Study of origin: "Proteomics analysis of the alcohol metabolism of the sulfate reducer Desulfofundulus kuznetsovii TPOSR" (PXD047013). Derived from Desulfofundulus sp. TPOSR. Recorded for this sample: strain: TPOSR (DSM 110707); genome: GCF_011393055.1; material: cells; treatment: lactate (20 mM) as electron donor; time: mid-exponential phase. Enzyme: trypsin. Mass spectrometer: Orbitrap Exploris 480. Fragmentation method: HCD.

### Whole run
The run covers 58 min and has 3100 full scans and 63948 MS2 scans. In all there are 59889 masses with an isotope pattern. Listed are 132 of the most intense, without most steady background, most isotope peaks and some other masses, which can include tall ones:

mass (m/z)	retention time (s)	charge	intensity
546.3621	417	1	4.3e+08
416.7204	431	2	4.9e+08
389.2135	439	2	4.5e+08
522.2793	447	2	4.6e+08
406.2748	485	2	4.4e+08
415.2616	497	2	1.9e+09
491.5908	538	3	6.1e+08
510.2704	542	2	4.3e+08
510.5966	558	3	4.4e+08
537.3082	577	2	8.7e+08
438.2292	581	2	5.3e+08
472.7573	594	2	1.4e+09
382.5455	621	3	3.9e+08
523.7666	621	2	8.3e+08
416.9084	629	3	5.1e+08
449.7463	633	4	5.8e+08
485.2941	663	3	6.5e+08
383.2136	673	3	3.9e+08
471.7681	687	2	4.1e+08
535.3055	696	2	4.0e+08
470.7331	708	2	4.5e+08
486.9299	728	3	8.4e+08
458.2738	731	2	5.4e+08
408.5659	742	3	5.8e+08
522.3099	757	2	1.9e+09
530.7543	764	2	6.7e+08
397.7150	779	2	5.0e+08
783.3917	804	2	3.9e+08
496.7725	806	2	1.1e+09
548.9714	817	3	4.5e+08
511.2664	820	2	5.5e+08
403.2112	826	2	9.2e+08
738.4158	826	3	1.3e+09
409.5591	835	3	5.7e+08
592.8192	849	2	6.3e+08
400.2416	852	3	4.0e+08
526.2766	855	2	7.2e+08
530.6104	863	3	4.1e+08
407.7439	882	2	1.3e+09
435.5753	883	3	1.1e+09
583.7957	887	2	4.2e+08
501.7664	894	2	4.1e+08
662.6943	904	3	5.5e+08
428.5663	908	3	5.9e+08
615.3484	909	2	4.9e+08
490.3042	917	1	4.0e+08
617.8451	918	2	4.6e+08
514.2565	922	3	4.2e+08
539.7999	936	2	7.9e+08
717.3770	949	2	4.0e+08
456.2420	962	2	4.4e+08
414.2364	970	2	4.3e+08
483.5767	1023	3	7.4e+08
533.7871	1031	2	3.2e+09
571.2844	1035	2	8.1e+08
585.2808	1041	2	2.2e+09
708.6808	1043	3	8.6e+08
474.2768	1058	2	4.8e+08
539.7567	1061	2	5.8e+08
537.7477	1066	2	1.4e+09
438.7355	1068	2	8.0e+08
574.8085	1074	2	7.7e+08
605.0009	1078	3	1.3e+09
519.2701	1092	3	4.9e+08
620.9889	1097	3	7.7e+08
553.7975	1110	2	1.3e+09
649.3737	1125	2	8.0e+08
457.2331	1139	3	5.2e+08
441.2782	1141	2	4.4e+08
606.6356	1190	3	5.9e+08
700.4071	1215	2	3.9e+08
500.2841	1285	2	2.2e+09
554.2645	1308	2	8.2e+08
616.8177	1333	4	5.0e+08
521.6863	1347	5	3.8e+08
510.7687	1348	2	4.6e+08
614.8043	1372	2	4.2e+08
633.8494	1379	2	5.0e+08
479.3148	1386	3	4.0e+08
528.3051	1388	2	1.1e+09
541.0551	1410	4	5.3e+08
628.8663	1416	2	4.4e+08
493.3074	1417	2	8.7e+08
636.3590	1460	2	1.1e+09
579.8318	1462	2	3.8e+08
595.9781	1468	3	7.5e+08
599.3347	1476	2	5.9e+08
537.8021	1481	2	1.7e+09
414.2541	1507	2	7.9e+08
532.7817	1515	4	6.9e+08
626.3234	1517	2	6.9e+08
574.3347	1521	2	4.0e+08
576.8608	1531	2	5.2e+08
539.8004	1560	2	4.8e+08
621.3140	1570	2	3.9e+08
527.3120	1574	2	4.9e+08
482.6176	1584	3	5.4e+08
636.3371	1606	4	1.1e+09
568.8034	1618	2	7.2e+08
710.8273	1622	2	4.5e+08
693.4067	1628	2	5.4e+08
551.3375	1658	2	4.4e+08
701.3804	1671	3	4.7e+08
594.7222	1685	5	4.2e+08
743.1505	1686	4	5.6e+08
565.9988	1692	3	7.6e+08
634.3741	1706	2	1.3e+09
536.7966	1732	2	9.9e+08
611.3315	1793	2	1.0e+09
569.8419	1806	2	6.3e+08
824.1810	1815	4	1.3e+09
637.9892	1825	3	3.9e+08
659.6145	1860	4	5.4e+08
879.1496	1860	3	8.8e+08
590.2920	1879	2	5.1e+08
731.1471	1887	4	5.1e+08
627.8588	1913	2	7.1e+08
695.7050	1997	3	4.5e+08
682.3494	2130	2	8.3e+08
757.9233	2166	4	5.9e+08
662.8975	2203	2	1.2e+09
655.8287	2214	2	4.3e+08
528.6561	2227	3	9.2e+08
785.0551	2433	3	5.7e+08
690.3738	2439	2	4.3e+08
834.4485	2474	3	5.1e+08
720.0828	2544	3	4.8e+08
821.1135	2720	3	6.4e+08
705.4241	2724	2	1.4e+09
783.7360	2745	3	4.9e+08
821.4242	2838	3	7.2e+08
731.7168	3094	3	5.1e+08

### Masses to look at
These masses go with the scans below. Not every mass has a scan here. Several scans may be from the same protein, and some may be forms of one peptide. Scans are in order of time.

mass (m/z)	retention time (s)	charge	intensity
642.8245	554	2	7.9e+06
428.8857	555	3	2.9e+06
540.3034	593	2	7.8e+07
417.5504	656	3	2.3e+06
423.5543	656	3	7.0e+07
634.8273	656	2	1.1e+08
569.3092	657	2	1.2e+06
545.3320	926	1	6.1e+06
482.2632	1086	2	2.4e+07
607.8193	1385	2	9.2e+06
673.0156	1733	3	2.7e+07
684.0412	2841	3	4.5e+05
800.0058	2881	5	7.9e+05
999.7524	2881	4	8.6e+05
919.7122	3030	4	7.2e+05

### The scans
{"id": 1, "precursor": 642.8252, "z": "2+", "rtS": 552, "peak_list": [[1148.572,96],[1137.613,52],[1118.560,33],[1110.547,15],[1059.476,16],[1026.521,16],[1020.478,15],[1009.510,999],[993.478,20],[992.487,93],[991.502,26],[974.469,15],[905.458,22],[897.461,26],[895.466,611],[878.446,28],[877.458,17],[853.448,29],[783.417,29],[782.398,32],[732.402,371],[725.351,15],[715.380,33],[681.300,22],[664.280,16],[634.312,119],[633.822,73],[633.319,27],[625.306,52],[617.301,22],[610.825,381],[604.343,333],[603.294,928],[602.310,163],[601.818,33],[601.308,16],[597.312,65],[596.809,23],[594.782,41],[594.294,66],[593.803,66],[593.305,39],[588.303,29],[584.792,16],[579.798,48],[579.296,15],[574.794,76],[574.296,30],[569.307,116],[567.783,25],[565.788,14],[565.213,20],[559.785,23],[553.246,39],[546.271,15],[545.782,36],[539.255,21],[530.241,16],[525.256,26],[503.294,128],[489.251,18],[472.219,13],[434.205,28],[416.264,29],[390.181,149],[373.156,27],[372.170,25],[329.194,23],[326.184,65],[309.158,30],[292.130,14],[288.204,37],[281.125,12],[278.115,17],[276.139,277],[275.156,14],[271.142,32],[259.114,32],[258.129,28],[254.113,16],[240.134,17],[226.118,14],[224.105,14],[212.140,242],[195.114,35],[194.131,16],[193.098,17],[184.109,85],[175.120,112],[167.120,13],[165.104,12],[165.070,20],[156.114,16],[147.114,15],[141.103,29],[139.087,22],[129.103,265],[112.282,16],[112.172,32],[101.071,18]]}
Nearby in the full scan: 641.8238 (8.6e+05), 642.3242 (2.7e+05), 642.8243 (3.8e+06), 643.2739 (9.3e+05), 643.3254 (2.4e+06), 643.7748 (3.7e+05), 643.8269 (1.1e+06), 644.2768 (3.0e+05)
Fragment assignments: 101.071 is immonium Q, 175.120 is y1, 212.140 is b2-CH4SO, 258.129 is b2-H2O, 259.114 is b2-NH3, 276.139 is b2, 278.115 is internal-NY, 288.204 is y2, 292.130 is internal-YQ, 326.184 is b3-CH4SO, 372.170 is b3-H2O, 373.156 is b3-NH3, 390.181 is b3, 416.264 is y3, 489.251 is b4-CH4SO, 503.294 is y4, 553.246 is b4, 569.307 is y9²⁺, 604.343 is y5, 610.825 is parent-CH4SO²⁺, 633.822 is parent-H2O²⁺, 634.312 is parent-NH3²⁺, 664.280 is b5-NH3, 681.300 is b5, 715.380 is y6-NH3, 732.402 is y6, 877.458 is y7-H2O, 878.446 is y7-NH3, 895.466 is y7, 991.502 is y8-H2O, 992.487 is y8-NH3, 1009.510 is y8, 1137.613 is y9
Interpretation: M[+15.9949]KNYQTSQIR
Estimated probability: 0.99

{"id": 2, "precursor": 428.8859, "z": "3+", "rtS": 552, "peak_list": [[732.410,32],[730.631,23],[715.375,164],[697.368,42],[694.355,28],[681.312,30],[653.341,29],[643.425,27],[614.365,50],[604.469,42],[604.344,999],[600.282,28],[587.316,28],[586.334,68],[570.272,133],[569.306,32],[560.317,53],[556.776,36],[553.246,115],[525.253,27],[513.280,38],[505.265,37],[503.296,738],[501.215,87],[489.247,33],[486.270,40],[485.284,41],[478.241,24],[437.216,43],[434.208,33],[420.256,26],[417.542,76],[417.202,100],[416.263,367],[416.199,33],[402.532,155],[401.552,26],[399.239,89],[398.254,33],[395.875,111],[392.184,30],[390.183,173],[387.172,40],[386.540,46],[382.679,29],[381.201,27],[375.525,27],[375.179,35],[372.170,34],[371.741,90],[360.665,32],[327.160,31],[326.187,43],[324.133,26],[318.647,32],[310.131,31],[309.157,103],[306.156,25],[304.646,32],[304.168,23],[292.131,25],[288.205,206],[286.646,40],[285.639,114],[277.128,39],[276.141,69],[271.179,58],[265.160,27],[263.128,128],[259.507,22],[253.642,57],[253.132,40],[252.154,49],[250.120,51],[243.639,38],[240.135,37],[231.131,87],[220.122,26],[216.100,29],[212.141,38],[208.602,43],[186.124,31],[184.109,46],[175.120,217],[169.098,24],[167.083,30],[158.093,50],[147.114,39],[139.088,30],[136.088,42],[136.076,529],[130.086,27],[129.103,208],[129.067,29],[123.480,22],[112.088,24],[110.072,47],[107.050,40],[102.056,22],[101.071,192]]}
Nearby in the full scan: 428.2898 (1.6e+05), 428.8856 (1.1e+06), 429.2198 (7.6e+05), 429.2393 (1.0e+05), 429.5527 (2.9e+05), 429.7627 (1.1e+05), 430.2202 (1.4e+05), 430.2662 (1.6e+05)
Same neutral mass as scan 1, at another charge and at about the same time. The peaks in common include scan 1's b5, y1, y2, y3, y4, y5, y6 and y9²⁺.
Fragment assignments: 101.071 is immonium Q, 112.088 is immonium R-NH3, 136.076 is immonium Y, 158.093 is y1-NH3, 175.120 is y1, 212.141 is b2-CH4SO, 216.100 is internal-SQ, 243.639 is y4-NH3²⁺, 252.154 is y4²⁺, 271.179 is y2-NH3, 276.141 is b2, 277.128 is b4²⁺, 288.205 is y2, 292.131 is internal-YQ, 326.187 is b3-CH4SO, 372.170 is b3-H2O, 382.679 is b6-H2O²⁺, 390.183 is b3, 398.254 is y3-H2O, 399.239 is y3-NH3, 416.263 is y3, 485.284 is y4-H2O, 486.270 is y4-NH3, 489.247 is b4-CH4SO, 503.296 is y4, 505.265 is y8²⁺, 525.253 is a4, 553.246 is b4, 569.306 is y9²⁺, 586.334 is y5-H2O, 587.316 is y5-NH3, 604.344 is y5, 681.312 is b5, 715.375 is y6-NH3, 732.410 is y6
Interpretation: M[+15.9949]KNYQTSQIR
Estimated probability: 0.99

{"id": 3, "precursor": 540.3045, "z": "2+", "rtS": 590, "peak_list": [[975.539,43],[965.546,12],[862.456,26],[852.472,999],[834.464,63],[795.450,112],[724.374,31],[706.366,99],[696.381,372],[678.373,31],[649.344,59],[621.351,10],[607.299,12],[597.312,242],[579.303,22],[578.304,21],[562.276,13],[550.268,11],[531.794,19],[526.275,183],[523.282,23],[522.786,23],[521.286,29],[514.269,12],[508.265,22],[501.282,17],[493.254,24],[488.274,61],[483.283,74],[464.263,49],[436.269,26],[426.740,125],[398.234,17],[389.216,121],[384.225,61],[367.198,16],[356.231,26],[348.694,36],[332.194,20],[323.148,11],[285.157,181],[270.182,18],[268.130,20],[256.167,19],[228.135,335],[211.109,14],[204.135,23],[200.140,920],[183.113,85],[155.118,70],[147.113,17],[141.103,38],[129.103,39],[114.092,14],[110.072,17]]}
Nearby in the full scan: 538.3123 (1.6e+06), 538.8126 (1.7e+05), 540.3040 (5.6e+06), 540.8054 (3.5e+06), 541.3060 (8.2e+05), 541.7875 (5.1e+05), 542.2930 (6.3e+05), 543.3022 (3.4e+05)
Fragment assignments: 110.072 is immonium H, 129.103 is y1-H2O, 147.113 is y1, 200.140 is a2, 204.135 is y2, 211.109 is b2-NH3, 228.135 is b2, 256.167 is internal-GVV, 268.130 is b3-NH3, 270.182 is internal-IGV, 285.157 is b3, 323.148 is internal-AHGG, 332.194 is y4, 348.694 is y8²⁺, 356.231 is a4, 367.198 is b4-NH3, 384.225 is b4, 389.216 is y5, 426.740 is y10²⁺, 526.275 is y6, 531.794 is parent-NH3²⁺, 597.312 is y7, 696.381 is y8, 795.450 is y9, 852.472 is y10
Interpretation: NIGVVAHGGAGK
Estimated probability: 0.99

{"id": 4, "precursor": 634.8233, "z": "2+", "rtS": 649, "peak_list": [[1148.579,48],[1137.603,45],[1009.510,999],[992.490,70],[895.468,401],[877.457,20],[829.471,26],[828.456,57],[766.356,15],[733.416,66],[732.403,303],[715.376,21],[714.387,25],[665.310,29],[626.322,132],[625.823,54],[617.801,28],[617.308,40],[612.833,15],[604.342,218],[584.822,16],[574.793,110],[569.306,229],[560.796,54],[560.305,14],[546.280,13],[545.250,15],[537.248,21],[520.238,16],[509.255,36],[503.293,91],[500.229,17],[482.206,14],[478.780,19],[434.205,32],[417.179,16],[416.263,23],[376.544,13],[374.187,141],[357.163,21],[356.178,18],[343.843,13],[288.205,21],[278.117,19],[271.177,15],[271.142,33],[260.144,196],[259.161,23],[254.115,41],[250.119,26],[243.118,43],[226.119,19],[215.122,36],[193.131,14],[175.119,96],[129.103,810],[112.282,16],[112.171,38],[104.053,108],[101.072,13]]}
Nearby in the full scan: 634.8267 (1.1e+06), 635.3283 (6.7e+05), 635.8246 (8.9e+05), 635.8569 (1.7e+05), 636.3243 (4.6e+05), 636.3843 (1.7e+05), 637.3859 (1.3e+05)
Against scan 1, this peptide measures about 16.00 Da lighter. The peaks in common include scan 1's y3, y4, y5, y6, y7, y8, y9 and y9²⁺. Shifted by that mass: that scan's b3 to 374.187, b4 to 537.248, b5 to 665.310.
Fragment assignments: 101.072 is immonium Q, 104.053 is immonium M, 175.119 is y1, 243.118 is b2-NH3, 250.119 is internal-NY-CO, 260.144 is b2, 271.177 is y2-NH3, 278.117 is internal-NY, 288.205 is y2, 356.178 is b3-H2O, 357.163 is b3-NH3, 374.187 is b3, 416.263 is y3, 503.293 is y4, 509.255 is a4, 537.248 is b4, 560.305 is y9-H2O²⁺, 560.796 is y9-NH3²⁺, 569.306 is y9²⁺, 604.342 is y5, 625.823 is parent-H2O²⁺, 665.310 is b5, 714.387 is y6-H2O, 715.376 is y6-NH3, 732.403 is y6, 766.356 is b6, 877.457 is y7-H2O, 895.468 is y7, 992.490 is y8-NH3, 1009.510 is y8, 1137.603 is y9
Interpretation: MKNYQTSQIR
Estimated probability: 0.90

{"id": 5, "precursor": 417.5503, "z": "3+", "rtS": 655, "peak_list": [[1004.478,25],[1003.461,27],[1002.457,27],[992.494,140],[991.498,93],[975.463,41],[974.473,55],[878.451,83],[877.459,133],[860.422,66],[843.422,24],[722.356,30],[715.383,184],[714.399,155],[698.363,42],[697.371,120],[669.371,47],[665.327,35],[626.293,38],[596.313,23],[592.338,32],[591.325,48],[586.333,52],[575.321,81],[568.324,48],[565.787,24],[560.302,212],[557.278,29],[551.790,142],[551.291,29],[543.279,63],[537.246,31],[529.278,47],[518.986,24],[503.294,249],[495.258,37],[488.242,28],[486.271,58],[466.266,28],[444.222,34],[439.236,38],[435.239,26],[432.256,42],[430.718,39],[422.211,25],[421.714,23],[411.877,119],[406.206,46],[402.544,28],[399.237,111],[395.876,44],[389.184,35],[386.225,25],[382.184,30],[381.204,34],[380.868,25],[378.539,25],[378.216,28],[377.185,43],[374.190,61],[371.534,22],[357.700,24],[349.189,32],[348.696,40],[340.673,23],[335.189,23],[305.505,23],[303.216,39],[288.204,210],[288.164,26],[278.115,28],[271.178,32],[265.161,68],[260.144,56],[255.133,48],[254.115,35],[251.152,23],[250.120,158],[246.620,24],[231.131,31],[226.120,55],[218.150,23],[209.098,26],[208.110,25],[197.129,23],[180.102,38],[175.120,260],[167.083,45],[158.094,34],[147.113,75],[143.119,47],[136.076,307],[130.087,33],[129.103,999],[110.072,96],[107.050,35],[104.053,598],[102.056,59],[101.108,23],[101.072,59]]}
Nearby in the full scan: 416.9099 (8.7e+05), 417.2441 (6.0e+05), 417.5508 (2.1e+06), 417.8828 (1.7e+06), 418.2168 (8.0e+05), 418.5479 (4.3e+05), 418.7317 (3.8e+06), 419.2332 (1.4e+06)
Relative to scan 4, this peptide measures about 18.00 Da lighter. The peaks in common include scan 4's b2, b3, b4, y1, y2 and y4. Shifted by that mass, divided by the ion's charge: scan 4's y5 to 586.333, y6 to 714.399, y7 to 877.459, y8 to 991.498, y9²⁺ to 560.302.
Fragment assignments: 101.072 is immonium Q, 101.108 is immonium K, 104.053 is immonium M, 136.076 is immonium Y, 158.094 is y1-NH3, 175.120 is y1, 250.120 is internal-NY-CO, 260.144 is b2, 271.178 is y2-NH3, 278.115 is internal-NY, 288.204 is y2, 348.696 is y6-H2O²⁺, 349.189 is y6-NH3²⁺, 357.700 is y6²⁺, 374.190 is b3, 399.237 is y3-NH3, 411.877 is parent-NH3³⁺, 430.718 is y7-NH3²⁺, 439.236 is y7²⁺, 486.271 is y4-NH3, 503.294 is y4, 537.246 is b4, 551.291 is y9-H2O²⁺, 551.790 is y9-NH3²⁺, 560.302 is y9²⁺, 568.324 is y5-H2O, 586.333 is y5, 697.371 is y6-NH3, 714.399 is y6, 860.422 is y7-NH3, 877.459 is y7, 974.473 is y8-NH3, 991.498 is y8
Interpretation: MKNYQT[-18.0106]SQIR
Estimated probability: 0.90

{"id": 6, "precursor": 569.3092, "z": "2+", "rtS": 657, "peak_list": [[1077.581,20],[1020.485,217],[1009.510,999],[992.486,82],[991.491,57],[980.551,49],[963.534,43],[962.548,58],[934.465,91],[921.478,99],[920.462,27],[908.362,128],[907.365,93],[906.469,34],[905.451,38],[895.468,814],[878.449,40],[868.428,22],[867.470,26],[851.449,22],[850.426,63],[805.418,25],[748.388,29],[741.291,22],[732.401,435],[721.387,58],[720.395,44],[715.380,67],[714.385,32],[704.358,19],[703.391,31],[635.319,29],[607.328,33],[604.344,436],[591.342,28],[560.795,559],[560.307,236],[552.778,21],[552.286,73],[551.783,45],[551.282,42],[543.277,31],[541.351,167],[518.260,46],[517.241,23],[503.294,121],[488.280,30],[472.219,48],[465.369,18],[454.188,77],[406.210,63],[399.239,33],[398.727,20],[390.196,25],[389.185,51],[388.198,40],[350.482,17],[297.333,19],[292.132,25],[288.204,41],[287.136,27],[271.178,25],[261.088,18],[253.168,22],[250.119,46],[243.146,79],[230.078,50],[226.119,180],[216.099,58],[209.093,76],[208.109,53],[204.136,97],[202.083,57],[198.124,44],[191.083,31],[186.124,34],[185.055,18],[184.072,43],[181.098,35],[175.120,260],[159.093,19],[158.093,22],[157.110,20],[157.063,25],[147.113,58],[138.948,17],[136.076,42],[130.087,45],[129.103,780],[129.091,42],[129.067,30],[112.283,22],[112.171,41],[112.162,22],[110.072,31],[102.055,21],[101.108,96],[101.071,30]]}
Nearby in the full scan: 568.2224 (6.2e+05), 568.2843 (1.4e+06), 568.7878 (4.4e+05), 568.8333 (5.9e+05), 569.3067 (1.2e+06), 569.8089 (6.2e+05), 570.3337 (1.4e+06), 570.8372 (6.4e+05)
Compared with scan 4, this peptide measures about 131.03 Da lighter. Shared peaks include that scan's y1, y2, y4, y5, y6, y7 and y8. Shifted by that mass: scan 4's b4 to 406.210 (b3 here), b6 to 635.319 (b5 here).
Fragment assignments: 101.071 is immonium Q, 101.108 is a1, 136.076 is immonium Y, 157.110 is y1-H2O, 158.093 is y1-NH3, 175.120 is y1, 216.099 is internal-SQ, 226.119 is b2-NH3, 243.146 is b2, 271.178 is y2-NH3, 288.204 is y2, 292.132 is internal-YQ, 388.198 is b3-H2O, 389.185 is b3-NH3, 399.239 is y3-NH3, 406.210 is b3, 503.294 is y4, 517.241 is b4-NH3, 560.307 is parent-H2O²⁺, 560.795 is parent-NH3²⁺, 604.344 is y5, 635.319 is b5, 714.385 is y6-H2O, 715.380 is y6-NH3, 732.401 is y6, 878.449 is y7-NH3, 895.468 is y7, 991.491 is y8-H2O, 992.486 is y8-NH3, 1009.510 is y8
Interpretation: KNYQTSQIR
Estimated probability: 0.99

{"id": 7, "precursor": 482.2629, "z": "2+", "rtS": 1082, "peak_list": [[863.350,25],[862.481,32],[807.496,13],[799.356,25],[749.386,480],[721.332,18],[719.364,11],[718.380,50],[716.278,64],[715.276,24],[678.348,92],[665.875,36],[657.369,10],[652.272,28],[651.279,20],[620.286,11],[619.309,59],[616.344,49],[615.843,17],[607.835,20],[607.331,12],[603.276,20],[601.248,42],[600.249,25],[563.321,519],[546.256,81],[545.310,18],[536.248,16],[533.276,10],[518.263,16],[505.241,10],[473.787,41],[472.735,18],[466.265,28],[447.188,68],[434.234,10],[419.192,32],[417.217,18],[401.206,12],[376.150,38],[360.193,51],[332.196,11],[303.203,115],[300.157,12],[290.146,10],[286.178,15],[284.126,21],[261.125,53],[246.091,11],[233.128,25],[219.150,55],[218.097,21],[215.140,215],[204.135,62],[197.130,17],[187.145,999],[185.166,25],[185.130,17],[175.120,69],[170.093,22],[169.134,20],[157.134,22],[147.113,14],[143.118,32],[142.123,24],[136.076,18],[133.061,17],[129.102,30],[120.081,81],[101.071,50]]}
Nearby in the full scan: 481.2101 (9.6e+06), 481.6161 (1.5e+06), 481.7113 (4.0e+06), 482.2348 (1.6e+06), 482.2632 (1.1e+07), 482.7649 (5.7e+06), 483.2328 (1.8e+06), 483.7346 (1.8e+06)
Fragment assignments: 129.102 is y1-H2O, 136.076 is immonium Y, 147.113 is y1, 157.134 is internal-LA-CO, 185.130 is internal-LA, 187.145 is a2, 197.130 is b2-H2O, 204.135 is y2, 215.140 is b2, 233.128 is internal-PY-CO, 261.125 is internal-PY, 284.126 is internal-ADP, 286.178 is b3, 300.157 is internal-LAD, 303.203 is y3, 360.193 is internal-PYV, 376.150 is internal-DPY, 401.206 is b4, 417.217 is internal-PYVG, 447.188 is internal-ADPY, 466.265 is y4, 563.321 is y5, 678.348 is y6, 749.386 is y7
Interpretation: TLADPYVGK
Estimated probability: 0.99

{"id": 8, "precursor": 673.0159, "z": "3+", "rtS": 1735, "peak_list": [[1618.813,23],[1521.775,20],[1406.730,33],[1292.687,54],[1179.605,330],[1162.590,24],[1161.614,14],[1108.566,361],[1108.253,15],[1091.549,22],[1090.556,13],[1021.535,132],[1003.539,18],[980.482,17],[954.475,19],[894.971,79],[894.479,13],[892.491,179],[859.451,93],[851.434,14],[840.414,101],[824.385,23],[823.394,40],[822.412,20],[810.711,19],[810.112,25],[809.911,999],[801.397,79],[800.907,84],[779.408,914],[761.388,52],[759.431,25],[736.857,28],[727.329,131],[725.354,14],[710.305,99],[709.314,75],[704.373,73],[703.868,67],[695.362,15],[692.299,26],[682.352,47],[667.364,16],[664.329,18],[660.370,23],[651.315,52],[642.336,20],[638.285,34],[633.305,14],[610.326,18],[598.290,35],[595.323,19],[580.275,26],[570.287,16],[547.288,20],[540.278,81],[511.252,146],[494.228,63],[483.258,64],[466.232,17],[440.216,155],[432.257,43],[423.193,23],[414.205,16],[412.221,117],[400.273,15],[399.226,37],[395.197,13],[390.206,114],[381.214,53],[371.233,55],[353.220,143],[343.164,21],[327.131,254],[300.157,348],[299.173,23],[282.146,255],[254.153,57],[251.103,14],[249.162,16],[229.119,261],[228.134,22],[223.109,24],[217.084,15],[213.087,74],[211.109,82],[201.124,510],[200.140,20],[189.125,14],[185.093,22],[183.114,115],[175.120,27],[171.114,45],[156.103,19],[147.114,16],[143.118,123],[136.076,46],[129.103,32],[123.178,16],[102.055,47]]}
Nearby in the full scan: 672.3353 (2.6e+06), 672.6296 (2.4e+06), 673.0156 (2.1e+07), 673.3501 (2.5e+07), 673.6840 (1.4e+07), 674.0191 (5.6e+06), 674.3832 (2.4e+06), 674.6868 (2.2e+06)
Fragment assignments: 102.055 is a1, 129.103 is y1-H2O, 136.076 is immonium Y, 143.118 is internal-VA-CO, 147.114 is y1, 171.114 is internal-VA, 185.093 is internal-PS, 200.140 is internal-NL-CO, 201.124 is a2, 211.109 is b2-H2O, 213.087 is internal-PD, 217.084 is internal-SE, 223.109 is internal-SY-CO, 228.134 is internal-NL, 229.119 is b2, 251.103 is internal-SY, 282.146 is b3-H2O, 299.173 is internal-NLA, 300.157 is b3, 327.131 is internal-PDN, 343.164 is internal-DNL, 371.233 is a4, 381.214 is b4-H2O, 390.206 is y6²⁺, 399.226 is b4, 432.257 is y3, 440.216 is internal-PDNL, 511.252 is internal-PDNLA, 595.323 is y4, 633.305 is internal-PSYRE, 682.352 is y5, 695.362 is y12-NH3²⁺, 703.868 is y12²⁺, 704.373 is y12²⁺ 13C, 725.354 is b7, 761.388 is y13²⁺, 779.408 is y6, 800.907 is y14-H2O²⁺, 801.397 is y14-NH3²⁺, 809.911 is y14²⁺, 859.451 is y15²⁺, 892.491 is y7, 894.971 is y16²⁺, 1021.535 is y8, 1090.556 is y9-H2O, 1091.549 is y9-NH3, 1108.566 is y9, 1162.590 is y10-NH3, 1179.605 is y10, 1292.687 is y11, 1406.730 is y12, 1521.775 is y13, 1618.813 is y14
Interpretation: EVAVPDNLASEIPSYREK
Estimated probability: 0.99

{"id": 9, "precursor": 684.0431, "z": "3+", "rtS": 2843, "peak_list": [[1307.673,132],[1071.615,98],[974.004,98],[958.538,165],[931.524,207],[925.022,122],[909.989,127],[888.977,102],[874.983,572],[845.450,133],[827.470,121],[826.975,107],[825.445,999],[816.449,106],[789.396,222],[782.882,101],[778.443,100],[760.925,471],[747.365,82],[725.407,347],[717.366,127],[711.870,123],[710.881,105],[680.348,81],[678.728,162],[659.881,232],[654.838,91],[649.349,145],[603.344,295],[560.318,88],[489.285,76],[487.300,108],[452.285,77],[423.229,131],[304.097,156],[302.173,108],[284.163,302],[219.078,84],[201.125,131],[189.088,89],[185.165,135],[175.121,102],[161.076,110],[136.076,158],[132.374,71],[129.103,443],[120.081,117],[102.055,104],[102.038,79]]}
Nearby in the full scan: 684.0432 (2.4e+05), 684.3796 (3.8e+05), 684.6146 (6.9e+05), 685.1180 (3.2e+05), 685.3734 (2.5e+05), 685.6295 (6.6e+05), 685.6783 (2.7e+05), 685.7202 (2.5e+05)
Fragment assignments: 102.055 is immonium E, 120.081 is immonium F, 175.121 is y1, 189.088 is b2, 201.125 is internal-SL, 284.163 is b3-H2O, 302.173 is b3, 603.344 is y11²⁺, 659.881 is y12²⁺, 725.407 is y13²⁺, 760.925 is y14²⁺, 816.449 is y15-H2O²⁺, 825.445 is y15²⁺, 845.450 is b8, 874.983 is y16²⁺, 909.989 is b17²⁺, 931.524 is y17²⁺
Interpretation: TSLVEAMLFNTGAITRLGR
Estimated probability: 0.99
Likely co-fragmented peptide: RPDGSYIKFDENAAVIIKDDKSPR (4+, m/z 684.36): 487.300 is y4, 789.396 is b7, 958.538 is y8, 1071.615 is y9

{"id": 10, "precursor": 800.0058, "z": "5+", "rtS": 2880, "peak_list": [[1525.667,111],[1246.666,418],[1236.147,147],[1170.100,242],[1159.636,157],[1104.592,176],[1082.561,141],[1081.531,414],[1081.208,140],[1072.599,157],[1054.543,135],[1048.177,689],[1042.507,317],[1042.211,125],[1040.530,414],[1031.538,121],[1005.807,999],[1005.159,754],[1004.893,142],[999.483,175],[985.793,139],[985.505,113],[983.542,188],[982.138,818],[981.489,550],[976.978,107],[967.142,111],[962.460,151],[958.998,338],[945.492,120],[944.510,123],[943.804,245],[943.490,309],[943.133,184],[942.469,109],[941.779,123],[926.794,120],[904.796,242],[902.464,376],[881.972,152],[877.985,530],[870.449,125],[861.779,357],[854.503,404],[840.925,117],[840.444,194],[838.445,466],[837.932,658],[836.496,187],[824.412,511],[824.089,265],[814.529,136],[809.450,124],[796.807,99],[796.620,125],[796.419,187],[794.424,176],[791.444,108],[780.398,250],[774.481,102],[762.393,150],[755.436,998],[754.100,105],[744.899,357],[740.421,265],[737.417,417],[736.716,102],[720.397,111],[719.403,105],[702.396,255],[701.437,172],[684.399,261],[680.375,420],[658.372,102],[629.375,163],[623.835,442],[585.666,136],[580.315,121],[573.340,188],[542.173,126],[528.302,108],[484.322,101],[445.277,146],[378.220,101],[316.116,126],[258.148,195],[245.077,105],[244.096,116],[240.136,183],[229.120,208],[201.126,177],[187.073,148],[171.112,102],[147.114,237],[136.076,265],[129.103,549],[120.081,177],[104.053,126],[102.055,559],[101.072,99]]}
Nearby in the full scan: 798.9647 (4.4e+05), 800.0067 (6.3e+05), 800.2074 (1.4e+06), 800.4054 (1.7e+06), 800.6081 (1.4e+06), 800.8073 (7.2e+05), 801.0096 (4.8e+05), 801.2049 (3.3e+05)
Fragment assignments: 101.072 is immonium Q, 102.055 is a1, 104.053 is immonium M, 129.103 is y1-H2O, 136.076 is immonium Y, 147.114 is y1, 171.112 is internal-AV, 187.073 is internal-AD, 201.126 is internal-LS, 229.120 is internal-VE, 240.136 is b2-H2O, 245.077 is internal-DE, 258.148 is b2, 316.116 is internal-EAD, 378.220 is b7²⁺, 445.277 is y4, 484.322 is b4, 528.302 is y9-NH3²⁺, 573.340 is y5, 580.315 is y10²⁺, 623.835 is y11²⁺, 680.375 is y12²⁺, 684.399 is b6, 701.437 is y6, 736.716 is y19³⁺, 737.417 is b7-H2O, 744.899 is y13²⁺, 755.436 is b7, 780.398 is y20³⁺, 814.529 is y7, 824.089 is y21³⁺, 836.496 is b8-H2O, 837.932 is y15²⁺, 854.503 is b8, 861.779 is y22³⁺, 902.464 is y16²⁺, 904.796 is y23³⁺, 943.133 is y24³⁺, 958.998 is y17²⁺, 981.489 is y25³⁺, 983.542 is b9, 1005.159 is y26³⁺, 1031.538 is y18-H2O²⁺, 1040.530 is y18²⁺, 1048.177 is y27³⁺, 1072.599 is y9, 1081.208 is y28³⁺, 1104.592 is y19²⁺, 1159.636 is y10, 1170.100 is y20²⁺, 1246.666 is y11
Interpretation: EKLIEAAVEADDELMMKYLEGEELSSEEIKQGLQK
Estimated probability: 0.99

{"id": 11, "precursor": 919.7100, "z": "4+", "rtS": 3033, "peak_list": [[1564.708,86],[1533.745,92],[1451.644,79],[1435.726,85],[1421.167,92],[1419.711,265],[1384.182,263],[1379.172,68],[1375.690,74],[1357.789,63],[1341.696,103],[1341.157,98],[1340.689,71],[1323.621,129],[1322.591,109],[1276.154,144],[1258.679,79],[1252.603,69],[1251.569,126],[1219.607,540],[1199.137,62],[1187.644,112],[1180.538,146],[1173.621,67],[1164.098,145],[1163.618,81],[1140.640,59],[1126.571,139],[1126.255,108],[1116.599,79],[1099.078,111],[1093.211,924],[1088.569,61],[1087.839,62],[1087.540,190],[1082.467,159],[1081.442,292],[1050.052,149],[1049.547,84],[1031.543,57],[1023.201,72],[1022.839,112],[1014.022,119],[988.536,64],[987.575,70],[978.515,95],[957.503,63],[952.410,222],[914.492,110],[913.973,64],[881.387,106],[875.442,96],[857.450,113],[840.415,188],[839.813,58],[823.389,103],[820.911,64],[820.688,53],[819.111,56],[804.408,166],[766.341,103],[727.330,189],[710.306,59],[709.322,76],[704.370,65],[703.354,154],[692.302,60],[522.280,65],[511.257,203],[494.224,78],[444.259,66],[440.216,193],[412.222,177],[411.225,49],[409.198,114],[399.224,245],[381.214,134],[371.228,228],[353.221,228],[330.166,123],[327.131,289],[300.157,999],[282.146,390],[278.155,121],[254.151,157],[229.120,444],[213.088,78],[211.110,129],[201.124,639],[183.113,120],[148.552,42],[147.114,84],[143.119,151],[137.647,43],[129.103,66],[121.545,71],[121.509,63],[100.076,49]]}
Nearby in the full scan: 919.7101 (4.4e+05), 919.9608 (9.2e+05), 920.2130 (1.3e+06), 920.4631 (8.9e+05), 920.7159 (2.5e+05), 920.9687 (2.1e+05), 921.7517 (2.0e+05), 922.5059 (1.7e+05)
Relative to scan 8, this peptide measures about 1658.79 Da heavier. Recurring here: that scan's b2, b3, b4 and y1. Moved by the same mass, divided by the ion's charge: that scan's y6²⁺ to 1219.607 (y21²⁺ here).
Fragment assignments: 129.103 is y1-H2O, 147.114 is y1, 201.124 is a2, 211.110 is b2-H2O, 213.088 is internal-PD, 229.120 is b2, 278.155 is y2, 282.146 is b3-H2O, 300.157 is b3, 327.131 is internal-PDN, 371.228 is a4, 381.214 is b4-H2O, 399.224 is b4, 409.198 is y3, 440.216 is internal-PDNL, 511.257 is internal-PDNLA, 522.280 is y4, 766.341 is y6, 881.387 is y7, 952.410 is y8, 1081.442 is y9, 1093.211 is y29³⁺, 1180.538 is y10, 1219.607 is y21²⁺, 1251.569 is y11, 1276.154 is y22²⁺, 1322.591 is y12, 1340.689 is y23²⁺, 1375.690 is y24-NH3²⁺, 1384.182 is y24²⁺, 1419.711 is y25²⁺, 1451.644 is y13, 1564.708 is y14
Interpretation: EVAVPDNLASEIPSYREKLIEAAVEADDELMMK
Estimated probability: 0.99
Likely co-fragmented peptide: DLTVVVEDQETQKLMKEKFDLVVLATGMAPATR (4+, m/z 919.74): 330.166 is b3, 444.259 is y4, 804.408 is y8, 875.442 is y9, 988.536 is y10

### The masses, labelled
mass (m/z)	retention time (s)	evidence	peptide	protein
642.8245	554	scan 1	M[+15.9949]KNYQTSQIR	Elongation factor G (A0A1M6DGA6)
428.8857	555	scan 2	M[+15.9949]KNYQTSQIR	Elongation factor G (A0A1M6DGA6)
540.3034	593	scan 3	NIGVVAHGGAGK	Elongation factor G (A0A1M6DGA6)
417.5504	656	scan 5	MKNYQT[-18.0106]SQIR	Elongation factor G (A0A1M6DGA6)
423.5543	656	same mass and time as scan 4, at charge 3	MKNYQTSQIR	Elongation factor G (A0A1M6DGA6)
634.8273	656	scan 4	MKNYQTSQIR	Elongation factor G (A0A1M6DGA6)
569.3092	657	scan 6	KNYQTSQIR	Elongation factor G (A0A1M6DGA6)
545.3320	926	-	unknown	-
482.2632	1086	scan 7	TLADPYVGK	Elongation factor G (A0A1M6DGA6)
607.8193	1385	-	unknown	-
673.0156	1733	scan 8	EVAVPDNLASEIPSYREK	Elongation factor G (A0A1M6DGA6)
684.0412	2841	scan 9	TSLVEAMLFNTGAITRLGR	Elongation factor G (A0A1M6DGA6)
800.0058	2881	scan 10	EKLIEAAVEADDELMMKYLEGEELSSEEIKQGLQK	Elongation factor G (A0A1M6DGA6)
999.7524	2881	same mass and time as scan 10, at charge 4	EKLIEAAVEADDELMMKYLEGEELSSEEIKQGLQK	Elongation factor G (A0A1M6DGA6)
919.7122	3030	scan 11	EVAVPDNLASEIPSYREKLIEAAVEADDELMMK	Elongation factor G (A0A1M6DGA6)

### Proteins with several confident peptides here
- Scans 1, 2, 3, 4, 5, 6, 7, 8, 9, 10 and 11: 8 peptides of Elongation factor G (SAMN02745219_00901, A0A1M6DGA6, Desulfofundulus thermosubterraneus). These scans cover residues 1-41, 192-242 and 292-300 of its 673 residues.